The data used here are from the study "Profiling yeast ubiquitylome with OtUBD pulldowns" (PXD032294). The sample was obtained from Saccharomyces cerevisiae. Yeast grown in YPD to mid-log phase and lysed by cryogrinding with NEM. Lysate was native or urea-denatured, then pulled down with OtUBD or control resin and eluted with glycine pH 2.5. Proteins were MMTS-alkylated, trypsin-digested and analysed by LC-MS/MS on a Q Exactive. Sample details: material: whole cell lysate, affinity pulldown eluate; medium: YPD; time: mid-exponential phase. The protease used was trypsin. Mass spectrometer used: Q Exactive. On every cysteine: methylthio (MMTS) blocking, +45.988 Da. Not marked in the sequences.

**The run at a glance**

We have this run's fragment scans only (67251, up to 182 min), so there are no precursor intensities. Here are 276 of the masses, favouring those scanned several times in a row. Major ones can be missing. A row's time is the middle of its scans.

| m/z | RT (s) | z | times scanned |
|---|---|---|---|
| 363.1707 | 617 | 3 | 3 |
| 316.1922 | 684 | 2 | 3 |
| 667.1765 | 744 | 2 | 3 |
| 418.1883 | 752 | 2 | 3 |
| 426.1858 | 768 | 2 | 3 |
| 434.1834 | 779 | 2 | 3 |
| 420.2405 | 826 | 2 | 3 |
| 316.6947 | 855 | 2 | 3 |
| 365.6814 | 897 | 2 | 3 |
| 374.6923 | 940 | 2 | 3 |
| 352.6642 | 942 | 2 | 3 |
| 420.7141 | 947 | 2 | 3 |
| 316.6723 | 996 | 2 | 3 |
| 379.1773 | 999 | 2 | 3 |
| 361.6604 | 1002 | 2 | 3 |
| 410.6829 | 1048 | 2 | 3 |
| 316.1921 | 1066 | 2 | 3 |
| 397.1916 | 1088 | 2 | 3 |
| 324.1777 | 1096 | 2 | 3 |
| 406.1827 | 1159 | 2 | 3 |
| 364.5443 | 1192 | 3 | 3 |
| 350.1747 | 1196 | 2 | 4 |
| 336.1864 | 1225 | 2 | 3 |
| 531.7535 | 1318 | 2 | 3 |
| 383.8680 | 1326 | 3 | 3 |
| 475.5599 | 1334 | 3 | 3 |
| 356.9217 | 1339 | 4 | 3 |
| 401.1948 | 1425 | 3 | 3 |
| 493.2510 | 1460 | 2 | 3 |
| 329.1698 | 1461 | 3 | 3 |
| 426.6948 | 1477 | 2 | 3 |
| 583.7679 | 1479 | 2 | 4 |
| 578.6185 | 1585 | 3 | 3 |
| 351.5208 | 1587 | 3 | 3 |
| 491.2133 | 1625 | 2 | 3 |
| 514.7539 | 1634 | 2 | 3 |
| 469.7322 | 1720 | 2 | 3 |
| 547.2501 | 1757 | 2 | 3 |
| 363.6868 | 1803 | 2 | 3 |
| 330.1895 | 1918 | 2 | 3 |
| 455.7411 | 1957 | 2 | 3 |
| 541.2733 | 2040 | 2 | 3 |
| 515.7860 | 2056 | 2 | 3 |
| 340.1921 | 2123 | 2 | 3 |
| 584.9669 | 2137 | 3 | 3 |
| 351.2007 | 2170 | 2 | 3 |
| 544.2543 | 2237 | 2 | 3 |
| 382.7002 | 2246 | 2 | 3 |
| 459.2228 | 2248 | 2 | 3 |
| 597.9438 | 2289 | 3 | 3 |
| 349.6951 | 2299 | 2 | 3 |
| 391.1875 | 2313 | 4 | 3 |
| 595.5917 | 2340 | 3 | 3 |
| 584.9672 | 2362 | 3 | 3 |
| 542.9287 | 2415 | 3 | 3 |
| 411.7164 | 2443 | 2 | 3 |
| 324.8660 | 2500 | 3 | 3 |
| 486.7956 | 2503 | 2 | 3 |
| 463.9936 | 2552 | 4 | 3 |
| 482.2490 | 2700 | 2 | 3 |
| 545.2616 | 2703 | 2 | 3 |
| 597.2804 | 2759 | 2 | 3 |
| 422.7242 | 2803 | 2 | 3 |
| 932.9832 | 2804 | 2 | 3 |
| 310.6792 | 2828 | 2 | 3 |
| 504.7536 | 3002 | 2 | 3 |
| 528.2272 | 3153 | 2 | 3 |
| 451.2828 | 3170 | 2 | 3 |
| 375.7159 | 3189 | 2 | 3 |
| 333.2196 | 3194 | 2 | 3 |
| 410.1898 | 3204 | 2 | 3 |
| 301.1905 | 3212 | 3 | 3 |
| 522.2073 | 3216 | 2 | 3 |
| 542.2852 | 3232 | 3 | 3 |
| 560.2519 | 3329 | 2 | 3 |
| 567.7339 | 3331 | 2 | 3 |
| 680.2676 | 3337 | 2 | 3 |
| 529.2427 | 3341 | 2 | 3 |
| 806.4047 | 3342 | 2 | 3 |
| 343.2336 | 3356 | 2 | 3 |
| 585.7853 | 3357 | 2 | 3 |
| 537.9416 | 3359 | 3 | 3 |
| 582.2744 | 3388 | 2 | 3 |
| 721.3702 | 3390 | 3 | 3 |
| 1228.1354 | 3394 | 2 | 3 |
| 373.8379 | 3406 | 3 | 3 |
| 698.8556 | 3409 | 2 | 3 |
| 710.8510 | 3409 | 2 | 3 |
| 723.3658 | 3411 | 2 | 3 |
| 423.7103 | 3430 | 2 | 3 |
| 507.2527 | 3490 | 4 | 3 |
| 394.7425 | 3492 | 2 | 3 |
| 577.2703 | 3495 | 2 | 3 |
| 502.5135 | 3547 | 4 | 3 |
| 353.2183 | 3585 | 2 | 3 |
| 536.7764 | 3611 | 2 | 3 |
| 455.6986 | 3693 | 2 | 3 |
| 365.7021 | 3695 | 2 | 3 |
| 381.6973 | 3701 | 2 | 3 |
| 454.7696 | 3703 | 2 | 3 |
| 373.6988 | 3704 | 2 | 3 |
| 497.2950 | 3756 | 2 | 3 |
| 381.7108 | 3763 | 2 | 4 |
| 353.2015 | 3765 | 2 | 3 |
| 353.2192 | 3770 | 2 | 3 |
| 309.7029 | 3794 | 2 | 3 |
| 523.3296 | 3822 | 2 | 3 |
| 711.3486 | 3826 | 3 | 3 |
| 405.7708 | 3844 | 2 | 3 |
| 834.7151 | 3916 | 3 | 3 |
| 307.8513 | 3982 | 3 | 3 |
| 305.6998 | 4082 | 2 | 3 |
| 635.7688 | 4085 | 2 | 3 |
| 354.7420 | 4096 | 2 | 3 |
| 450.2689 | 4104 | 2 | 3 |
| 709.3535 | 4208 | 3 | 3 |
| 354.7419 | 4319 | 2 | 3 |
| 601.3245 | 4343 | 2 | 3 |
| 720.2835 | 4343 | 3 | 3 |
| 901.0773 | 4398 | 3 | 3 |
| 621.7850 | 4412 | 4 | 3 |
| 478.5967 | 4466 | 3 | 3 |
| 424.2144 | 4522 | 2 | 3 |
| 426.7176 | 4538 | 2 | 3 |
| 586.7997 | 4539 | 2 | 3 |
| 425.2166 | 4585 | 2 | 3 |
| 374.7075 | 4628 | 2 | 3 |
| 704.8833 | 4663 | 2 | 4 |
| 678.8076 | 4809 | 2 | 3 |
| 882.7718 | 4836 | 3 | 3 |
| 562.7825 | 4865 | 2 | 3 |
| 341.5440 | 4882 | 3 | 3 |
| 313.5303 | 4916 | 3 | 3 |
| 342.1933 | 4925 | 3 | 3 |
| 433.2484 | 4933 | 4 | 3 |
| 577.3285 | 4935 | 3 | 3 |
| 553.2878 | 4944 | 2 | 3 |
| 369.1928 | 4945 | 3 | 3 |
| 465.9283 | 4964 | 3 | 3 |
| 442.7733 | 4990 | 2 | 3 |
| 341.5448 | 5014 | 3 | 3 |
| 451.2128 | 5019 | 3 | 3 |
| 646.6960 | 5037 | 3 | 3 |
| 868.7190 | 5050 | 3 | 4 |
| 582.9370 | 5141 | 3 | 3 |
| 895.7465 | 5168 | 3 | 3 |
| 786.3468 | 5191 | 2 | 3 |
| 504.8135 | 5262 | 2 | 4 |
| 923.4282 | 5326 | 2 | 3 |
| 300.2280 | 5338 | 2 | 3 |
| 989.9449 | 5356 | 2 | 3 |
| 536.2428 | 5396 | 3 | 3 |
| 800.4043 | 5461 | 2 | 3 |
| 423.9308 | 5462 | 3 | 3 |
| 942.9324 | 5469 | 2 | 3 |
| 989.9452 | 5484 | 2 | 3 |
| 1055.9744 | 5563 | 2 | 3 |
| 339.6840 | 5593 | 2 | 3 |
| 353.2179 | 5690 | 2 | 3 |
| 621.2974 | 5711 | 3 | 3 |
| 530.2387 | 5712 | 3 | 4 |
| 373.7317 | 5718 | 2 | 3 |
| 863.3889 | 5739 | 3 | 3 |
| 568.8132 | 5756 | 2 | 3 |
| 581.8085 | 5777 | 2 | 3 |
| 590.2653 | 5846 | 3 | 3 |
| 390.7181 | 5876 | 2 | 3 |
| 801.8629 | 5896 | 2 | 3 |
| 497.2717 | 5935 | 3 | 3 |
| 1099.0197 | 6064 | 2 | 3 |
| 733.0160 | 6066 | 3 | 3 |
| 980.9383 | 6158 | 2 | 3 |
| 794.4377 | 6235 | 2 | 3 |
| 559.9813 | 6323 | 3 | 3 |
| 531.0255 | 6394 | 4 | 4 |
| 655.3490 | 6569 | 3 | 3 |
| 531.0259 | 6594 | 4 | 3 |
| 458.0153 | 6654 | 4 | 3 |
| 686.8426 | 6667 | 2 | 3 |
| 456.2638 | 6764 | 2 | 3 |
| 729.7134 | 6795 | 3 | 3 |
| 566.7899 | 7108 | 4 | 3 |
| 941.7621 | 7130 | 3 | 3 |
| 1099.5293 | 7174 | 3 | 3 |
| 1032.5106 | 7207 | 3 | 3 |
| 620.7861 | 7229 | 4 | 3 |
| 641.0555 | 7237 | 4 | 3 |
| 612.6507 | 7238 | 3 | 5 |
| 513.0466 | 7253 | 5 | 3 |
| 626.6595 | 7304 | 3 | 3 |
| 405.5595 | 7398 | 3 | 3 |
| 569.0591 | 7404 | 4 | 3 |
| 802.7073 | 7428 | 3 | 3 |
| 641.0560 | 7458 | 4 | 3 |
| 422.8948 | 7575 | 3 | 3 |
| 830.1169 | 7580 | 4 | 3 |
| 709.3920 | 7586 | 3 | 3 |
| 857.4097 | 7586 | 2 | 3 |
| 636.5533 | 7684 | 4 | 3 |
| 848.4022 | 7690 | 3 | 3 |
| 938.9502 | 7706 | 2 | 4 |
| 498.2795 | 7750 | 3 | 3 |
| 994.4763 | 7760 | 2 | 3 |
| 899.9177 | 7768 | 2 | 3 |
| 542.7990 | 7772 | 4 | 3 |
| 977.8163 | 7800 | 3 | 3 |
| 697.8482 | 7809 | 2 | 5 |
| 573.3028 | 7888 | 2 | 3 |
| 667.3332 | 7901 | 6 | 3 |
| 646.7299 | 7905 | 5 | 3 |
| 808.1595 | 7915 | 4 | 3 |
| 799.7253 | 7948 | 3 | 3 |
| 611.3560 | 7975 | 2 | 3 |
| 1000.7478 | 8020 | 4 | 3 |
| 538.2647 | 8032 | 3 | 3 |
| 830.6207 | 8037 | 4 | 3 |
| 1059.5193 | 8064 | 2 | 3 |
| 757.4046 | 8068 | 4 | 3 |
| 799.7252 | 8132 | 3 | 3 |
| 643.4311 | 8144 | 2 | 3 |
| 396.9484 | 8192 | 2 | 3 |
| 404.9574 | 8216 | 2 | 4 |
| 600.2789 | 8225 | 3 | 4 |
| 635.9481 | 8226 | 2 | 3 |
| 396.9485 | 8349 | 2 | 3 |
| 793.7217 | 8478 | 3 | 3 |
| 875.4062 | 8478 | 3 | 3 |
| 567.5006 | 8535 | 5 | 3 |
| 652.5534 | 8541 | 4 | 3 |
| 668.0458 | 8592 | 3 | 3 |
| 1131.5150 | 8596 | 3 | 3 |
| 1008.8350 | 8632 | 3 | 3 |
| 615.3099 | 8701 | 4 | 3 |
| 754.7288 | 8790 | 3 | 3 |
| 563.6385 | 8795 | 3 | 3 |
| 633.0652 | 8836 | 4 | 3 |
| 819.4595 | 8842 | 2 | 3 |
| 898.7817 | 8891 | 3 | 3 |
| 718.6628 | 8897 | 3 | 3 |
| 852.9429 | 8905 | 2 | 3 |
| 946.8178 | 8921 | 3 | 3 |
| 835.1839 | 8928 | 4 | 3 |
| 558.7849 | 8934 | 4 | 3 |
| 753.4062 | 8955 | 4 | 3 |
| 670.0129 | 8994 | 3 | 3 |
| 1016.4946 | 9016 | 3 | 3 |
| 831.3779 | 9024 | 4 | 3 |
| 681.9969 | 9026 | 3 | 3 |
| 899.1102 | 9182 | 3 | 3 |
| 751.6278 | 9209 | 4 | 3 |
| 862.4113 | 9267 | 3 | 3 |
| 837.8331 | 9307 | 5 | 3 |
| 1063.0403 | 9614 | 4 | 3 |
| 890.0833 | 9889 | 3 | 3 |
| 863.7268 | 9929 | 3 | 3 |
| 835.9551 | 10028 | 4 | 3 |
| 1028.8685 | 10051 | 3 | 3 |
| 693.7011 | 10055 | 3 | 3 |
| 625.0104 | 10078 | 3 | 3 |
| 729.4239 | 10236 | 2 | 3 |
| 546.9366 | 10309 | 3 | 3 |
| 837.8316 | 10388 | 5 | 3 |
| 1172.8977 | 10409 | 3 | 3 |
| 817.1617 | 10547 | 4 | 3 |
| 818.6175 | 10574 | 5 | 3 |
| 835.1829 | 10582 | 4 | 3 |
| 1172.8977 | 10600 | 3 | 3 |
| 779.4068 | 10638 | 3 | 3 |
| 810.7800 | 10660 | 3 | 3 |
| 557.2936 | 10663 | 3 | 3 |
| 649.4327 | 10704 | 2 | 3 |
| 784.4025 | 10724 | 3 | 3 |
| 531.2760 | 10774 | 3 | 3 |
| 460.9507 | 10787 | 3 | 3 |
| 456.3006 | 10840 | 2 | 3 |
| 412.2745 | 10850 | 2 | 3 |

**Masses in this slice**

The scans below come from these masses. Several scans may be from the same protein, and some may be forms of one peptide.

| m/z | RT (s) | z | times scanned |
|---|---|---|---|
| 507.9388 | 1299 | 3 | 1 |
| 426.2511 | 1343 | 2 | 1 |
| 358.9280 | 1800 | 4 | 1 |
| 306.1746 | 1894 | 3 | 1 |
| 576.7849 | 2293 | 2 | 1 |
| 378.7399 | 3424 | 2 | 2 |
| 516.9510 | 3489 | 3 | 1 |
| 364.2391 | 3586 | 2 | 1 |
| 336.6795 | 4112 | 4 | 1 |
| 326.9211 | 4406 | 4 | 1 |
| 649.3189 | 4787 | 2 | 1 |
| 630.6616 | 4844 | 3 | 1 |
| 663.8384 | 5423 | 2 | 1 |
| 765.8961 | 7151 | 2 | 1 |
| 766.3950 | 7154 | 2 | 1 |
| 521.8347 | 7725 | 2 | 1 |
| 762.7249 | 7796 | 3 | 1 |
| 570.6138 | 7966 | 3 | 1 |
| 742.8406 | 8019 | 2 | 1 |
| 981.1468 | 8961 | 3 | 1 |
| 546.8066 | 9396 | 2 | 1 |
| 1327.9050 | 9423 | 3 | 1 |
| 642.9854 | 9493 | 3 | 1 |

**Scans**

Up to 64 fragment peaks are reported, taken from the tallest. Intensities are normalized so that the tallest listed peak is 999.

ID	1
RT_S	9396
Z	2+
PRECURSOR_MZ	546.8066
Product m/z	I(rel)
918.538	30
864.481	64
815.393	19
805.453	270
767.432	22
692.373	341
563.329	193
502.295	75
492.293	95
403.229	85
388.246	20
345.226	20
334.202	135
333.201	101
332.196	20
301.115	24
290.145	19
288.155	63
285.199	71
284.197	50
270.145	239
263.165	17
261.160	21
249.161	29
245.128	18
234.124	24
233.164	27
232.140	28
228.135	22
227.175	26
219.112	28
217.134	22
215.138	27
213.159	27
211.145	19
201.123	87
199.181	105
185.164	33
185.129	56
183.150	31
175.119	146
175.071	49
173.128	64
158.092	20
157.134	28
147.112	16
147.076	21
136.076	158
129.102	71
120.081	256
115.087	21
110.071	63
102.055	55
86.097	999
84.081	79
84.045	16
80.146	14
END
Peptide call: SSLLEAFLGR, probability 0.99
Source protein: Mitochondrial Rho GTPase 1 (GEM1, P39722)
Peak annotations: 84.045: imm. E-H2O, 86.097: imm. L/I, 102.055: imm. E, 120.081: imm. F, 147.076: a2, 158.092: y1-NH3, 173.128: SL-CO internal, 175.071: b2, 175.119: y1, 199.181: LL-CO internal, 201.123: SL internal, 219.112: AF internal, 227.175: LL internal, 232.140: y2, 233.164: FL-CO internal, 261.160: FL internal, 270.145: b3-H2O, 288.155: b3, 332.196: AFL internal, 345.226: y3, 403.229: y7^2+, 492.293: y4, 563.329: y5, 692.373: y6, 805.453: y7, 918.538: y8

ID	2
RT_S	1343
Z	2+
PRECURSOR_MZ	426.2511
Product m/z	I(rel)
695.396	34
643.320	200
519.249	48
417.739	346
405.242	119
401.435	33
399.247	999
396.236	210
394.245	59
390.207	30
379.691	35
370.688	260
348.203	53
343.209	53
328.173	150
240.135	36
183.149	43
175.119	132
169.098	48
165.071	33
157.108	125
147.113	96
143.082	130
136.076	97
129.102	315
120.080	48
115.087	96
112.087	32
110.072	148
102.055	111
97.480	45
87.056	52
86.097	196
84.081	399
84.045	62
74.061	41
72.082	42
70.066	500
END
Peptide call: unidentified

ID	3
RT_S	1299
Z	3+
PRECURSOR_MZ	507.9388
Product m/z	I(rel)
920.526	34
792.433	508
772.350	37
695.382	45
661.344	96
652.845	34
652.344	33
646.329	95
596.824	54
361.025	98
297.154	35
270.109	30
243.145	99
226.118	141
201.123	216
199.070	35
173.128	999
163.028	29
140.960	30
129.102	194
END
Peptide call: SLESANKPPEGHKK, probability 0.90
Source protein: Superkiller protein 3 (SKI3, P17883)
Peak annotations: 129.102: y1-H2O, 173.128: a2, 201.123: b2, 243.145: NK internal, 596.824: y11^2+, 646.329: PPEGHK internal, 652.344: y12-H2O^2+, 652.845: y12-H2O^2+ iso1, 661.344: y12^2+, 695.382: y6, 792.433: y7, 920.526: y8

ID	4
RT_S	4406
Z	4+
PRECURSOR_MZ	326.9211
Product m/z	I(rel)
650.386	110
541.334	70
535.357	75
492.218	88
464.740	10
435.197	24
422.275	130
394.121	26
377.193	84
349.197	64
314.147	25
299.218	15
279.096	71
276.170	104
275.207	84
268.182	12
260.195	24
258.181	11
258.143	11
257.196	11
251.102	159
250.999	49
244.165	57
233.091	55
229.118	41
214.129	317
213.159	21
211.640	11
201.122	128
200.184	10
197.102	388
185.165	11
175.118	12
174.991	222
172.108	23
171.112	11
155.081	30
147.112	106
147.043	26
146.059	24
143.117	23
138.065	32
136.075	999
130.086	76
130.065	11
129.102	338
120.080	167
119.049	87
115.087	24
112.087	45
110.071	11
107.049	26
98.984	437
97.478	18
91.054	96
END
Peptide call: GRYDYDLFKK, probability 0.99
Source protein: Heat shock protein 104 (HSP104, P31539)
Peak annotations: 112.087: imm. R-NH3, 120.080: imm. F, 129.102: y1-H2O, 130.086: y1-NH3, 136.075: imm. Y, 147.112: y1, 197.102: b2-NH3, 201.122: DL-CO internal, 211.640: y3^2+, 214.129: b2, 229.118: DL internal, 251.102: YD-CO internal, 257.196: y2-H2O, 258.181: y2-NH3, 268.182: y4^2+, 275.207: y2, 276.170: FK internal, 279.096: YD internal, 349.197: a3, 377.193: b3, 394.121: DYD internal, 422.275: y3, 435.197: RYD internal, 464.740: y7^2+, 492.218: b4, 535.357: y4, 650.386: y5

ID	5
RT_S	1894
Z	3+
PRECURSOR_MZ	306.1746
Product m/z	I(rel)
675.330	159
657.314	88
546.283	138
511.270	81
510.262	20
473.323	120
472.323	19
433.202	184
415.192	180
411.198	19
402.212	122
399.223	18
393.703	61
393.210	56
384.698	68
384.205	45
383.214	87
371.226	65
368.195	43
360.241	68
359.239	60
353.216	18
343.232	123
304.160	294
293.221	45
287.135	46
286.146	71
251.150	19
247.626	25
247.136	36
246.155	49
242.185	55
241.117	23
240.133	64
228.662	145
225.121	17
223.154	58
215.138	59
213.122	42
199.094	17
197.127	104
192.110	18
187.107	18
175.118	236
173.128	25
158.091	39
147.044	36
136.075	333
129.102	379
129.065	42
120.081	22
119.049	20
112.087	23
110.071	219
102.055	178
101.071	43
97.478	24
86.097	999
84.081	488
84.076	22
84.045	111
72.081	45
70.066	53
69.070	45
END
Peptide call: LKEIEER, probability 0.99
Source protein: Heat shock protein 104 (HSP104, P31539)
Peak annotations: 84.045: imm. E-H2O, 84.081: imm. K-NH3, 86.097: imm. L/I, 102.055: imm. E, 112.087: imm. R-NH3, 158.091: y1-NH3, 175.118: y1, 242.185: b2, 286.146: y2-H2O, 287.135: y2-NH3, 304.160: y2, 343.232: a3, 353.216: b3-H2O, 371.226: b3, 393.210: y6-H2O^2+, 393.703: y6-NH3^2+, 402.212: y6^2+, 415.192: y3-H2O, 433.202: y3, 546.283: y4, 657.314: y5-H2O, 675.330: y5

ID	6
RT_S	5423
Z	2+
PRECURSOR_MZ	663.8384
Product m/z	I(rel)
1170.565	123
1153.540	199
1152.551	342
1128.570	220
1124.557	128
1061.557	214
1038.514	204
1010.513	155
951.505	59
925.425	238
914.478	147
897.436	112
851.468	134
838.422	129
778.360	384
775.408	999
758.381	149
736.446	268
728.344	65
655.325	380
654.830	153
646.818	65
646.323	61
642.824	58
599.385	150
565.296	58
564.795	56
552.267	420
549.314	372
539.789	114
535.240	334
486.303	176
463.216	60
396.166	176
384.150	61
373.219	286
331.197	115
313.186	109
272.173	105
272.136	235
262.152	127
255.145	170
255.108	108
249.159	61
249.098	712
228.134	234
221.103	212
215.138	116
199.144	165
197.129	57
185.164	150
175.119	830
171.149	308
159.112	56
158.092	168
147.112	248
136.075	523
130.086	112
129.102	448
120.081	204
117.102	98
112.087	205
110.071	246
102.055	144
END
Peptide call: (-17.03)-QHFRPEFLNR, probability 0.99
Source protein: Heat shock protein 104 (HSP104, P31539)
Peak annotations: 102.055: imm. E, 110.071: imm. H, 112.087: imm. R-NH3, 120.081: imm. F, 158.092: y1-NH3, 175.119: y1, 221.103: a2, 228.134: LN internal, 249.098: b2, 272.136: y2-NH3, 396.166: b3, 463.216: b7^2+, 535.240: b4-NH3, 539.789: y8^2+, 549.314: y4, 552.267: b4, 654.830: parent-H2O^2+, 655.325: parent-NH3^2+, 758.381: y6-NH3, 775.408: y6, 778.360: b6, 897.436: a7, 914.478: y7-NH3, 925.425: b7, 1010.513: a8, 1038.514: b8, 1061.557: y8-NH3, 1124.557: a9, 1152.551: b9

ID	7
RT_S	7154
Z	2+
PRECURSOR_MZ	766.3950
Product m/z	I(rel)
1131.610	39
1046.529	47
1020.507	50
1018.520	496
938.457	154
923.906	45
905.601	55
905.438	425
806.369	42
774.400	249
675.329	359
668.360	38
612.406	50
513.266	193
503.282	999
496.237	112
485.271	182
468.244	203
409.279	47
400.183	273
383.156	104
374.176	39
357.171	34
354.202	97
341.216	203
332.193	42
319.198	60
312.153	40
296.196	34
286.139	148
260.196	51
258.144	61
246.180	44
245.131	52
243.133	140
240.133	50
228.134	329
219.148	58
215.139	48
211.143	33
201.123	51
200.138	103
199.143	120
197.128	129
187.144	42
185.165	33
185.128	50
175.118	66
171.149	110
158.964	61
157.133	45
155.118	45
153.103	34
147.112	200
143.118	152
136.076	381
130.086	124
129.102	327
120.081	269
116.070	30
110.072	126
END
Peptide call: GDINILMVGDPSTAK via the M+1 peak, probability 0.99
Source protein: DNA replication licensing factor MCM3 (MCM3, P24279)
Peak annotations: 129.102: y1-H2O, 130.086: y1-NH3, 147.112: y1, 200.138: y2-H2O, 201.123: y2-NH3, 228.134: IN internal, 245.131: LM internal, 258.144: a3, 286.139: b3, 319.198: y3, 341.216: INI internal, 383.156: b4-NH3, 400.183: b4, 485.271: y5-H2O, 496.237: b5-NH3, 503.282: y5, 513.266: b5, 675.329: y7, 774.400: y8, 905.438: y9, 1018.520: y10, 1131.610: y11

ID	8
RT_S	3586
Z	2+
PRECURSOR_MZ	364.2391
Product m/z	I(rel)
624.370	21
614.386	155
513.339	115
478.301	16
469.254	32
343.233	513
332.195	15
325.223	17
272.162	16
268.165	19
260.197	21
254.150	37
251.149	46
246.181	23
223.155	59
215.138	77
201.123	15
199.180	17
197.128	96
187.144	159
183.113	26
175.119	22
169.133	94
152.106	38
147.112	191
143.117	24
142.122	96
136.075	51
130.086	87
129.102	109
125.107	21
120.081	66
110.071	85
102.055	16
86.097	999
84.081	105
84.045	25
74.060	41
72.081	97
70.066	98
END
Peptide call: LTGIPVK, probability 0.99
Source protein: Heat shock protein 104 (HSP104, P31539)
Peak annotations: 70.066: imm. P, 72.081: imm. V, 74.060: imm. T, 84.081: imm. K-NH3, 86.097: imm. L/I, 129.102: y1-H2O, 130.086: y1-NH3, 147.112: y1, 187.144: a2, 197.128: b2-H2O, 215.138: b2, 246.181: y2, 254.150: b3-H2O, 268.165: GIP internal, 272.162: b3, 325.223: y3-H2O, 343.233: y3, 513.339: y5, 614.386: y6

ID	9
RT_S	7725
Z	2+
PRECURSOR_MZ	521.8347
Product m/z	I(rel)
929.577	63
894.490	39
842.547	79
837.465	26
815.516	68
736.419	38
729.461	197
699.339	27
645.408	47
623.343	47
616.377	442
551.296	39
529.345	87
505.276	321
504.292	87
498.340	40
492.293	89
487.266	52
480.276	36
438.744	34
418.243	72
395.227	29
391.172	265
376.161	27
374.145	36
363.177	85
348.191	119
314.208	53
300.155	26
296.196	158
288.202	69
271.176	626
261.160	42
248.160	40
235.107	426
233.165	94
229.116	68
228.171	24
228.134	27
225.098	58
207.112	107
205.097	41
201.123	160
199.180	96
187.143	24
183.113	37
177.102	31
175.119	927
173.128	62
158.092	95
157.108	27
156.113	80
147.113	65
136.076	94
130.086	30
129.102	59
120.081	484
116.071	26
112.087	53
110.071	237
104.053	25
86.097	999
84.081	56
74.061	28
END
Peptide call: LSLISGIIAR, probability 0.98
Source protein: DNA replication licensing factor MCM3 (MCM3, P24279)
Peak annotations: 86.097: imm. L/I, 112.087: imm. R-NH3, 157.108: y1-H2O, 158.092: y1-NH3, 173.128: a2, 175.119: y1, 183.113: b2-H2O, 201.123: b2, 296.196: b3-H2O, 314.208: b3, 529.345: y5, 616.377: y6, 729.461: y7, 842.547: y8, 929.577: y9

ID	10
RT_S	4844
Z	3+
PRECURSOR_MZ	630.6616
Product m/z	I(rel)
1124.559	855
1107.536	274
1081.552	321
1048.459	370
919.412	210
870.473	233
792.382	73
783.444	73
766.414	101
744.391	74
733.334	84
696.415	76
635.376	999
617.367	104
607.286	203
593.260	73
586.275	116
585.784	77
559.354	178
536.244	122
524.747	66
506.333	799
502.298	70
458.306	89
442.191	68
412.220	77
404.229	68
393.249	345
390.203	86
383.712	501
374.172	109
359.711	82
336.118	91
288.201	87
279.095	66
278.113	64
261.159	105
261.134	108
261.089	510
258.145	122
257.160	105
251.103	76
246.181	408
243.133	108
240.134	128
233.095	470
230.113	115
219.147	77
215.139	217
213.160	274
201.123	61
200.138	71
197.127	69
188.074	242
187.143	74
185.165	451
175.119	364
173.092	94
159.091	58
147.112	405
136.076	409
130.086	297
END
Peptide call: FLTHVDNPSLMDFLLK, probability 0.65
Source protein: SIT4-associating protein SAP190 (SAP190, P36123), if the peptide is right
Peak annotations: 130.086: y1-NH3, 147.112: y1, 187.143: y3^2+, 261.159: b2, 383.712: y6^2+, 412.220: NPSL internal, 617.367: y5-H2O, 635.376: y5, 766.414: y6, 1107.536: b10-NH3, 1124.559: b10

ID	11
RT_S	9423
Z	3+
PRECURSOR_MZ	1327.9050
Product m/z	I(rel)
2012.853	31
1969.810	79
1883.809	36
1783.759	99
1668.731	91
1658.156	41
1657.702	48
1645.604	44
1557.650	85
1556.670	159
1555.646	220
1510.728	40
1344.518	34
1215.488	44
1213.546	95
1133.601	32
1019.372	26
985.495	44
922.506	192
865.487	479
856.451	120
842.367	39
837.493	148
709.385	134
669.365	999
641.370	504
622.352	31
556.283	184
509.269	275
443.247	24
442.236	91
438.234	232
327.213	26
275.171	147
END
Peptide call: unidentified

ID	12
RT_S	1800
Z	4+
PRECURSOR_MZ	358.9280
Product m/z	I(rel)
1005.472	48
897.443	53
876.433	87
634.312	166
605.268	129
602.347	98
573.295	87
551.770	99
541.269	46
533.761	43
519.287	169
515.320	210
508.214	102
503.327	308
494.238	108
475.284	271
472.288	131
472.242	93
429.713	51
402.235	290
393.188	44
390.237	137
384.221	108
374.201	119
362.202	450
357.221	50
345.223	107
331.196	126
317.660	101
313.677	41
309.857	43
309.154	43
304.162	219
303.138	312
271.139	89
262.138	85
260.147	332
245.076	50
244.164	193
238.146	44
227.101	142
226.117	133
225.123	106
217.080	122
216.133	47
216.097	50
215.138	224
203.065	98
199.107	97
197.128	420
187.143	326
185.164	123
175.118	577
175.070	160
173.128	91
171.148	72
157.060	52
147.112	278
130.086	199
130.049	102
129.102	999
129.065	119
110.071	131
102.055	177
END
Peptide call: DSKPEELDSKER, probability 0.99
Source protein: Heat shock protein 104 (HSP104, P31539)
Peak annotations: 102.055: imm. E, 175.070: a2, 175.118: y1, 203.065: b2, 260.147: y4^2+, 304.162: y2, 317.660: y5^2+, 374.201: y6^2+, 429.713: y7-H2O^2+, 494.238: y8-H2O^2+, 519.287: y4, 551.770: y9^2+, 634.312: y5, 876.433: y7, 1005.472: y8

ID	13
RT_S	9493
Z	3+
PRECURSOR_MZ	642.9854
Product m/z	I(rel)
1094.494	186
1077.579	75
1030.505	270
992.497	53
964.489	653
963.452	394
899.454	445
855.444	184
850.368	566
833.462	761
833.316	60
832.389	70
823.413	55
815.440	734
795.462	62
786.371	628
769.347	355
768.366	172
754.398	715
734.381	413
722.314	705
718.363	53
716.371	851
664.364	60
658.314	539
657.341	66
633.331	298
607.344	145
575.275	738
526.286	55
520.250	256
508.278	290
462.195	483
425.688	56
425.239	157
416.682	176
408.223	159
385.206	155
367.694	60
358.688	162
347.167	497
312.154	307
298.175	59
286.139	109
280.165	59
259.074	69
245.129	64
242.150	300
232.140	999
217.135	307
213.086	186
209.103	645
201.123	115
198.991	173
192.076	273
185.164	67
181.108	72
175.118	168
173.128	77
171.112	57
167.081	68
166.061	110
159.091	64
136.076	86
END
Peptide call: AHPDVLTVMLQM(+15.99)LDDGR, probability 0.99
Source protein: Heat shock protein 104 (HSP104, P31539)
Peak annotations: 173.128: TV-CO internal, 175.118: y1, 181.108: a2, 201.123: TV internal, 209.103: b2, 213.086: PD internal, 217.135: ML-CO internal, 232.140: y2, 242.150: LQ internal, 245.129: ML internal, 312.154: PDV internal, 347.167: y3, 358.688: b7-H2O^2+, 367.694: b7^2+, 408.223: b8-H2O^2+, 416.682: y7-H2O^2+, 425.239: PDVL internal, 425.688: y7^2+, 462.195: y4, 520.250: b5, 526.286: PDVLT internal, 575.275: y5, 633.331: b6, 658.314: y6-CH4SO, 716.371: b7-H2O, 722.314: y6, 734.381: b7, 786.371: y7-CH4SO, 815.440: b8-H2O, 850.368: y7, 899.454: y8-CH4SO, 963.452: y8, 964.489: b9, 1077.579: b10, 1094.494: y9

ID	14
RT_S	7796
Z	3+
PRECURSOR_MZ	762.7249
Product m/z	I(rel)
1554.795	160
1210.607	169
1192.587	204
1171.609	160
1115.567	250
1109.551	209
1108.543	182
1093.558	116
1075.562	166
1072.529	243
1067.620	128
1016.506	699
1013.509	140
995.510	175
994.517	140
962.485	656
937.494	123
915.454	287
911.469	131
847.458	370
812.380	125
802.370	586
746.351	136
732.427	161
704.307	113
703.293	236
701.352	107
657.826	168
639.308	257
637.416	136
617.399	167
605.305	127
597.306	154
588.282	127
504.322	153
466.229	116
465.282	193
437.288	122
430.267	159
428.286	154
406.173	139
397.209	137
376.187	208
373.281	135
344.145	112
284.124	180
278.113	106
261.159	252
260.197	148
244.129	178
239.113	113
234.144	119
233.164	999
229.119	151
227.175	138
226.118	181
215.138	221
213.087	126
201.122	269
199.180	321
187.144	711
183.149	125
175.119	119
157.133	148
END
Peptide call: FIDLDKPDQVVTIYNQYSK, probability 0.99
Source protein: Meiotic sister-chromatid recombination protein 6, mitochondrial (MSC6, Q08818)
Peak annotations: 233.164: a2, 234.144: y2, 261.159: b2, 344.145: DLD internal, 376.187: b3, 397.209: y3, 406.173: YNQ internal, 639.308: y5, 802.370: y6, 915.454: y7, 1013.509: y17^2+, 1016.506: y8, 1072.529: b9, 1115.567: y9, 1171.609: b10, 1554.795: y13

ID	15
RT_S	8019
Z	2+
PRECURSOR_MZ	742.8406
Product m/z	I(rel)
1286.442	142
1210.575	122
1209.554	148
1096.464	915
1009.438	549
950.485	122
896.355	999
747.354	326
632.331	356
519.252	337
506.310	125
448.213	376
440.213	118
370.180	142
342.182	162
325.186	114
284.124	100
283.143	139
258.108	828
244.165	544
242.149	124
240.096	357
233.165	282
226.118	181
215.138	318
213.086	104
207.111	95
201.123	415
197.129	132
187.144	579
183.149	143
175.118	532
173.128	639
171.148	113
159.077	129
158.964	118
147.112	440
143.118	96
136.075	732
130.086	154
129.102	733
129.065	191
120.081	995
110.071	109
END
Peptide call: SSTLSLCDLAGSER, probability 0.99
Source protein: Kinesin-like protein KIP2 (KIP2, P28743)
Peak annotations: 175.118: y1, 242.149: LAG internal, 258.108: b3-H2O, 448.213: y4, 519.252: y5, 632.331: y6, 747.354: y7, 896.355: y8, 1009.438: y9, 1096.464: y10, 1209.554: y11

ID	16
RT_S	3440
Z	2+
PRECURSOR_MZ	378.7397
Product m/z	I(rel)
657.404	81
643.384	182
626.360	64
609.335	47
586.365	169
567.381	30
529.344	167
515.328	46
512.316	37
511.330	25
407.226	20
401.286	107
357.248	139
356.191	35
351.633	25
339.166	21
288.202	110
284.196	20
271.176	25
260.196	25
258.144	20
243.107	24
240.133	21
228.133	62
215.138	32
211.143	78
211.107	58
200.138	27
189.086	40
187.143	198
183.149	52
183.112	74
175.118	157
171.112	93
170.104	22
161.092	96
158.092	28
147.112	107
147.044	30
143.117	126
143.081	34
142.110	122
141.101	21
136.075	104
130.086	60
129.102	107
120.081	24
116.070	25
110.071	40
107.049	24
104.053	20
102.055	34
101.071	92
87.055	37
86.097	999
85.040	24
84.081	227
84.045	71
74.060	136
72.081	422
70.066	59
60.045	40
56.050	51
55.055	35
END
Peptide call: VAANLLR, probability 0.99
Source protein: DNA replication licensing factor MCM3 (MCM3, P24279)
Peak annotations: 72.081: imm. V, 86.097: imm. L/I, 87.055: imm. N, 143.081: AA internal, 143.117: a2, 158.092: y1-NH3, 171.112: b2, 175.118: y1, 200.138: NL-CO internal, 228.133: NL internal, 271.176: y2-NH3, 288.202: y2, 339.166: b4-NH3, 356.191: b4, 401.286: y3, 515.328: y4, 586.365: y5, 657.404: y6

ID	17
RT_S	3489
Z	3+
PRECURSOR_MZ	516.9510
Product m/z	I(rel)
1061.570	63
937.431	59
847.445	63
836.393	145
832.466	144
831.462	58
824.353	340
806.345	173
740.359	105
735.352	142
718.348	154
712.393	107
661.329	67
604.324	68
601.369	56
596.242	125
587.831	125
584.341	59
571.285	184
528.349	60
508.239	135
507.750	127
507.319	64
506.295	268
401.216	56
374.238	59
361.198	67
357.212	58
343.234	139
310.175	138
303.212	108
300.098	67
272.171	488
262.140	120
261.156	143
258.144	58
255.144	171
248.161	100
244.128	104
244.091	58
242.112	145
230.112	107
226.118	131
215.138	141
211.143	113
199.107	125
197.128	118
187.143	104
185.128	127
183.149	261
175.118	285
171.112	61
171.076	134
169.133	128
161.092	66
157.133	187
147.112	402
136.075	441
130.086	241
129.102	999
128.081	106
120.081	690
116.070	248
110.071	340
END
Peptide call: KKDTEFAQQVLNK, probability 0.90
Source protein: Superkiller protein 3 (SKI3, P17883)
Peak annotations: 120.081: imm. F, 129.102: b2^2+, 130.086: y1-NH3, 147.112: y1, 244.128: y2-NH3, 261.156: y2, 357.212: y3-NH3, 374.238: y3, 584.341: y5-NH3, 601.369: y5, 712.393: y6-NH3

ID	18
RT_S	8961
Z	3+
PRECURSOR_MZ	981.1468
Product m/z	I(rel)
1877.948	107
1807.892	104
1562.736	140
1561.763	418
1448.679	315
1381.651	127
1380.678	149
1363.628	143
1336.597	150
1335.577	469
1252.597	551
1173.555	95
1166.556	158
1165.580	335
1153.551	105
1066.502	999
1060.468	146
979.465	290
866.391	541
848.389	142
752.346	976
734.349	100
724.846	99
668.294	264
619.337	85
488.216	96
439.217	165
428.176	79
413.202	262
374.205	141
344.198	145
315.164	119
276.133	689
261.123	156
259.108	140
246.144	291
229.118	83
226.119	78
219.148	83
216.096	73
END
Peptide call: FQAEDTRPQFDLLQSVSINPTDYEK, probability 0.99
Source protein: Meiotic sister-chromatid recombination protein 6, mitochondrial (MSC6, Q08818)
Peak annotations: 216.096: QS internal, 226.119: PQ internal, 229.118: DL internal, 259.108: b2-NH3, 276.133: b2, 315.164: QSV internal, 428.176: NPTD internal, 439.217: y3, 488.216: PQFD internal, 668.294: b11^2+, 724.846: b12^2+, 734.349: y6-H2O, 752.346: y6, 848.389: b7, 866.391: y7, 979.465: y8, 1066.502: y9, 1165.580: y10, 1252.597: y11, 1335.577: b11, 1363.628: y12-NH3, 1380.678: y12, 1448.679: b12, 1561.763: b13

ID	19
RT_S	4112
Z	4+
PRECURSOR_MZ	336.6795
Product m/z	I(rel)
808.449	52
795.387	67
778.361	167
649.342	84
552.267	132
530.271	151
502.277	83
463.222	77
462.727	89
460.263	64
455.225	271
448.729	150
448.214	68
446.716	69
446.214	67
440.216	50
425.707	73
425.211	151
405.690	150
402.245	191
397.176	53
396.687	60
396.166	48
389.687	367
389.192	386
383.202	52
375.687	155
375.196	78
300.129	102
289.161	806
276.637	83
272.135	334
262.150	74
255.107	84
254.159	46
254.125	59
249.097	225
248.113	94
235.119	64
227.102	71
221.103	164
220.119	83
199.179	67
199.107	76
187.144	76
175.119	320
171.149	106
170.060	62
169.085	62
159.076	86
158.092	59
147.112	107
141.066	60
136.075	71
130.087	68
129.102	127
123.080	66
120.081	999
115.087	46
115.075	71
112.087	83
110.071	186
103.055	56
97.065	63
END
Peptide call: QHFRPEFLNR, probability 0.90
Source protein: Heat shock protein 104 (HSP104, P31539)
Peak annotations: 110.071: imm. H, 112.087: imm. R-NH3, 120.081: imm. F, 158.092: y1-NH3, 175.119: y1, 199.107: PE-CO internal, 227.102: PE internal, 248.113: b2-H2O, 249.097: b2-NH3, 254.159: RP internal, 272.135: y2-NH3, 276.637: b4-NH3^2+, 289.161: y2, 383.202: RPE internal, 389.192: b6-H2O^2+, 389.687: b6-NH3^2+, 396.166: b3-NH3, 402.245: y3, 462.727: b7-H2O^2+, 463.222: b7-NH3^2+, 530.271: FRPE internal, 552.267: b4-NH3, 778.361: b6-NH3, 795.387: b6

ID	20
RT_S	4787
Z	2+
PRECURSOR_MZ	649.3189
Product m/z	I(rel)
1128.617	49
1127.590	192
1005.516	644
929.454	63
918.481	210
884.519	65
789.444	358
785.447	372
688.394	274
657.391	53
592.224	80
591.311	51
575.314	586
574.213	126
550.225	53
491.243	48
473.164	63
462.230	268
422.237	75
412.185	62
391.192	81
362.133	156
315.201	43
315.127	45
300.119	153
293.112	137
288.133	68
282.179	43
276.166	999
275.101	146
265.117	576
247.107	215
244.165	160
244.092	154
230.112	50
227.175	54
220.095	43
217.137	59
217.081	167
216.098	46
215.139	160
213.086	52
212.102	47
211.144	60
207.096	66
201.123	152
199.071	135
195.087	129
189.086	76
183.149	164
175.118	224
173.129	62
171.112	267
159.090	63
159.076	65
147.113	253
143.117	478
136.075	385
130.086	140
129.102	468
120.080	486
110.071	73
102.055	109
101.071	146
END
Peptide call: EYSETILADTR, probability 0.99
Source protein: SIT4-associating protein SAP190 (SAP190, P36123)
Peak annotations: 102.055: a1, 136.075: imm. Y, 175.118: y1, 189.086: SE-CO internal, 199.071: SE-H2O internal, 215.139: TI internal, 217.081: SE internal, 227.175: IL internal, 265.117: a2, 275.101: b2-H2O, 276.166: y2, 293.112: b2, 362.133: b3-H2O, 391.192: y3, 462.230: y4, 575.314: y5, 592.224: b5-H2O, 688.394: y6, 789.444: y7, 918.481: y8, 1005.516: y9

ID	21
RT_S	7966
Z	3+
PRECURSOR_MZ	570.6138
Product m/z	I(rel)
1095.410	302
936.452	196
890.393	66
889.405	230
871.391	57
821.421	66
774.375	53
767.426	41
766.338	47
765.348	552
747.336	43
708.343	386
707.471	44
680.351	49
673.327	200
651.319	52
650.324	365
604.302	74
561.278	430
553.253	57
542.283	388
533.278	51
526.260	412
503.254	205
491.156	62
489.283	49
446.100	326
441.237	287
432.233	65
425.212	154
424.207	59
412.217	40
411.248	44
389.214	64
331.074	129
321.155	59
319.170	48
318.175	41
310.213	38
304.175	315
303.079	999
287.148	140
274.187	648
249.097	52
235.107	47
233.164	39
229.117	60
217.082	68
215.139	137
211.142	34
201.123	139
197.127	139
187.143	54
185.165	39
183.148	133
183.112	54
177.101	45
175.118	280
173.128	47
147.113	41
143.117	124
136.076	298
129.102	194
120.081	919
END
Peptide call: RFQEFLDTFTSYR, probability 0.99
Source protein: DNA replication licensing factor MCM3 (MCM3, P24279)
Peak annotations: 120.081: imm. F, 136.076: imm. Y, 175.118: y1, 287.148: b2-NH3, 304.175: b2, 321.155: y2-NH3, 425.212: y3, 432.233: b3, 526.260: y4, 533.278: a4, 561.278: b4, 673.327: y5, 680.351: a5, 708.343: b5, 774.375: y6, 821.421: b6, 871.391: y7-H2O, 889.405: y7, 936.452: b7

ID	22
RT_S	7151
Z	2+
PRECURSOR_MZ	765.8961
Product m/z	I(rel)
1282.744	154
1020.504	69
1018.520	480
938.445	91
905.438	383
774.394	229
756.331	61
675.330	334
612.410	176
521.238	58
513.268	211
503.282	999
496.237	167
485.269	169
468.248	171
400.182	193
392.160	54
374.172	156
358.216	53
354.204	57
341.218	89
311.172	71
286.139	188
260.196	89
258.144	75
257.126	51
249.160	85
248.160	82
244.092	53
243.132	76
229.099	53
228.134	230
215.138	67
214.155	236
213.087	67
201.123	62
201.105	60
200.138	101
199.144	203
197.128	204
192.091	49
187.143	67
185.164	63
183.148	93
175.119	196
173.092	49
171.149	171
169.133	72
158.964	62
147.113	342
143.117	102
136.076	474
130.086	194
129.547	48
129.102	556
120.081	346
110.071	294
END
Peptide call: GDINILMVGDPSTAK, probability 0.99
Source protein: DNA replication licensing factor MCM3 (MCM3, P24279)
Peak annotations: 129.102: y1-H2O, 130.086: y1-NH3, 147.113: y1, 173.092: TA internal, 200.138: y2-H2O, 201.123: y2-NH3, 213.087: DP internal, 228.134: IN internal, 258.144: a3, 286.139: b3, 341.218: INI internal, 358.216: ILM internal, 400.182: b4, 485.269: y5-H2O, 496.237: b5-NH3, 503.282: y5, 513.268: b5, 675.330: y7, 774.394: y8, 905.438: y9, 1018.520: y10

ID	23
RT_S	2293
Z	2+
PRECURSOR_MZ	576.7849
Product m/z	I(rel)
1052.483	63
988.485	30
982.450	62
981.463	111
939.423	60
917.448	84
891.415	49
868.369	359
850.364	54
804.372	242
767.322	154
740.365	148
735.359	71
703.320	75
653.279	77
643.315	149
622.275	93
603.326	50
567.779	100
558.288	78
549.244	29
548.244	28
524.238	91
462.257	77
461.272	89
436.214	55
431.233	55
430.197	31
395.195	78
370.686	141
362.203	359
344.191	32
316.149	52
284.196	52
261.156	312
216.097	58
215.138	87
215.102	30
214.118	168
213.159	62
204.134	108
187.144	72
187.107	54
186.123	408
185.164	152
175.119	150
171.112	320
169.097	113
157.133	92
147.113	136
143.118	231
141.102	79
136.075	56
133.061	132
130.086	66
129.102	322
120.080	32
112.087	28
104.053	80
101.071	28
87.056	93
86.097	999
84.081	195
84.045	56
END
Peptide call: no reliable match

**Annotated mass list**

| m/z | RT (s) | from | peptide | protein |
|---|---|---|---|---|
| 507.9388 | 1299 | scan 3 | SLESANKPPEGHKK | SKI3 |
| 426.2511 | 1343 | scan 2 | unassigned | - |
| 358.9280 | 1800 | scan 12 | DSKPEELDSKER | HSP104 |
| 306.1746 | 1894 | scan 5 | LKEIEER | HSP104 |
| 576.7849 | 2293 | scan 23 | unassigned | - |
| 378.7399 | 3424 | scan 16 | VAANLLR | MCM3 |
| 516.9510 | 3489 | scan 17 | KKDTEFAQQVLNK | SKI3 |
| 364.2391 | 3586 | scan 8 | LTGIPVK | HSP104 |
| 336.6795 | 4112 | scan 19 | QHFRPEFLNR | HSP104 |
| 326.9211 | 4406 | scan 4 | GRYDYDLFKK | HSP104 |
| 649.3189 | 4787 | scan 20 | EYSETILADTR | SAP190 |
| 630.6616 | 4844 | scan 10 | FLTHVDNPSLMDFLLK (uncertain) | SAP190, if the peptide is right |
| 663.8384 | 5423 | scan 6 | (-17.03)-QHFRPEFLNR | HSP104 |
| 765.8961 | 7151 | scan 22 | GDINILMVGDPSTAK | MCM3 |
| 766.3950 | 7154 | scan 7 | GDINILMVGDPSTAK via the M+1 peak | MCM3 |
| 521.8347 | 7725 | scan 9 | LSLISGIIAR | MCM3 |
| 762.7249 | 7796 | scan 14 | FIDLDKPDQVVTIYNQYSK | MSC6 |
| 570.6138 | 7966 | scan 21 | RFQEFLDTFTSYR | MCM3 |
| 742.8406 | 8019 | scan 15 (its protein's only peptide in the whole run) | SSTLSLCDLAGSER | KIP2 (rests on one peptide) |
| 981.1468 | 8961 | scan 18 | FQAEDTRPQFDLLQSVSINPTDYEK | MSC6 |
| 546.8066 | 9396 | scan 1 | SSLLEAFLGR | GEM1 |
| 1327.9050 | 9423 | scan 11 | unassigned | - |
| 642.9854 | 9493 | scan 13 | AHPDVLTVMLQM(+15.99)LDDGR | HSP104 |

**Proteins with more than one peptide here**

- Scans 3 and 17: 2 peptides of Superkiller protein 3 (SKI3, P17883). These scans cover residues 336-349 and 1032-1044 of its 1432 residues.
- Scans 4, 5, 6, 8, 12, 13 and 19: 6 peptides of Heat shock protein 104 (HSP104, P31539). These scans cover residues 58-67, 408-419, 553-559, 691-707, 756-765 and 788-794 of its 908 residues.
- Scans 7, 9, 16, 21 and 22: 4 peptides of DNA replication licensing factor MCM3 (MCM3, P24279). These scans cover residues 27-39, 401-415, 728-734 and 903-912 of its 971 residues.
- Scans 14 and 18: 2 peptides of Meiotic sister-chromatid recombination protein 6, mitochondrial (MSC6, Q08818). These scans cover residues 306-324 and 490-514 of its 692 residues.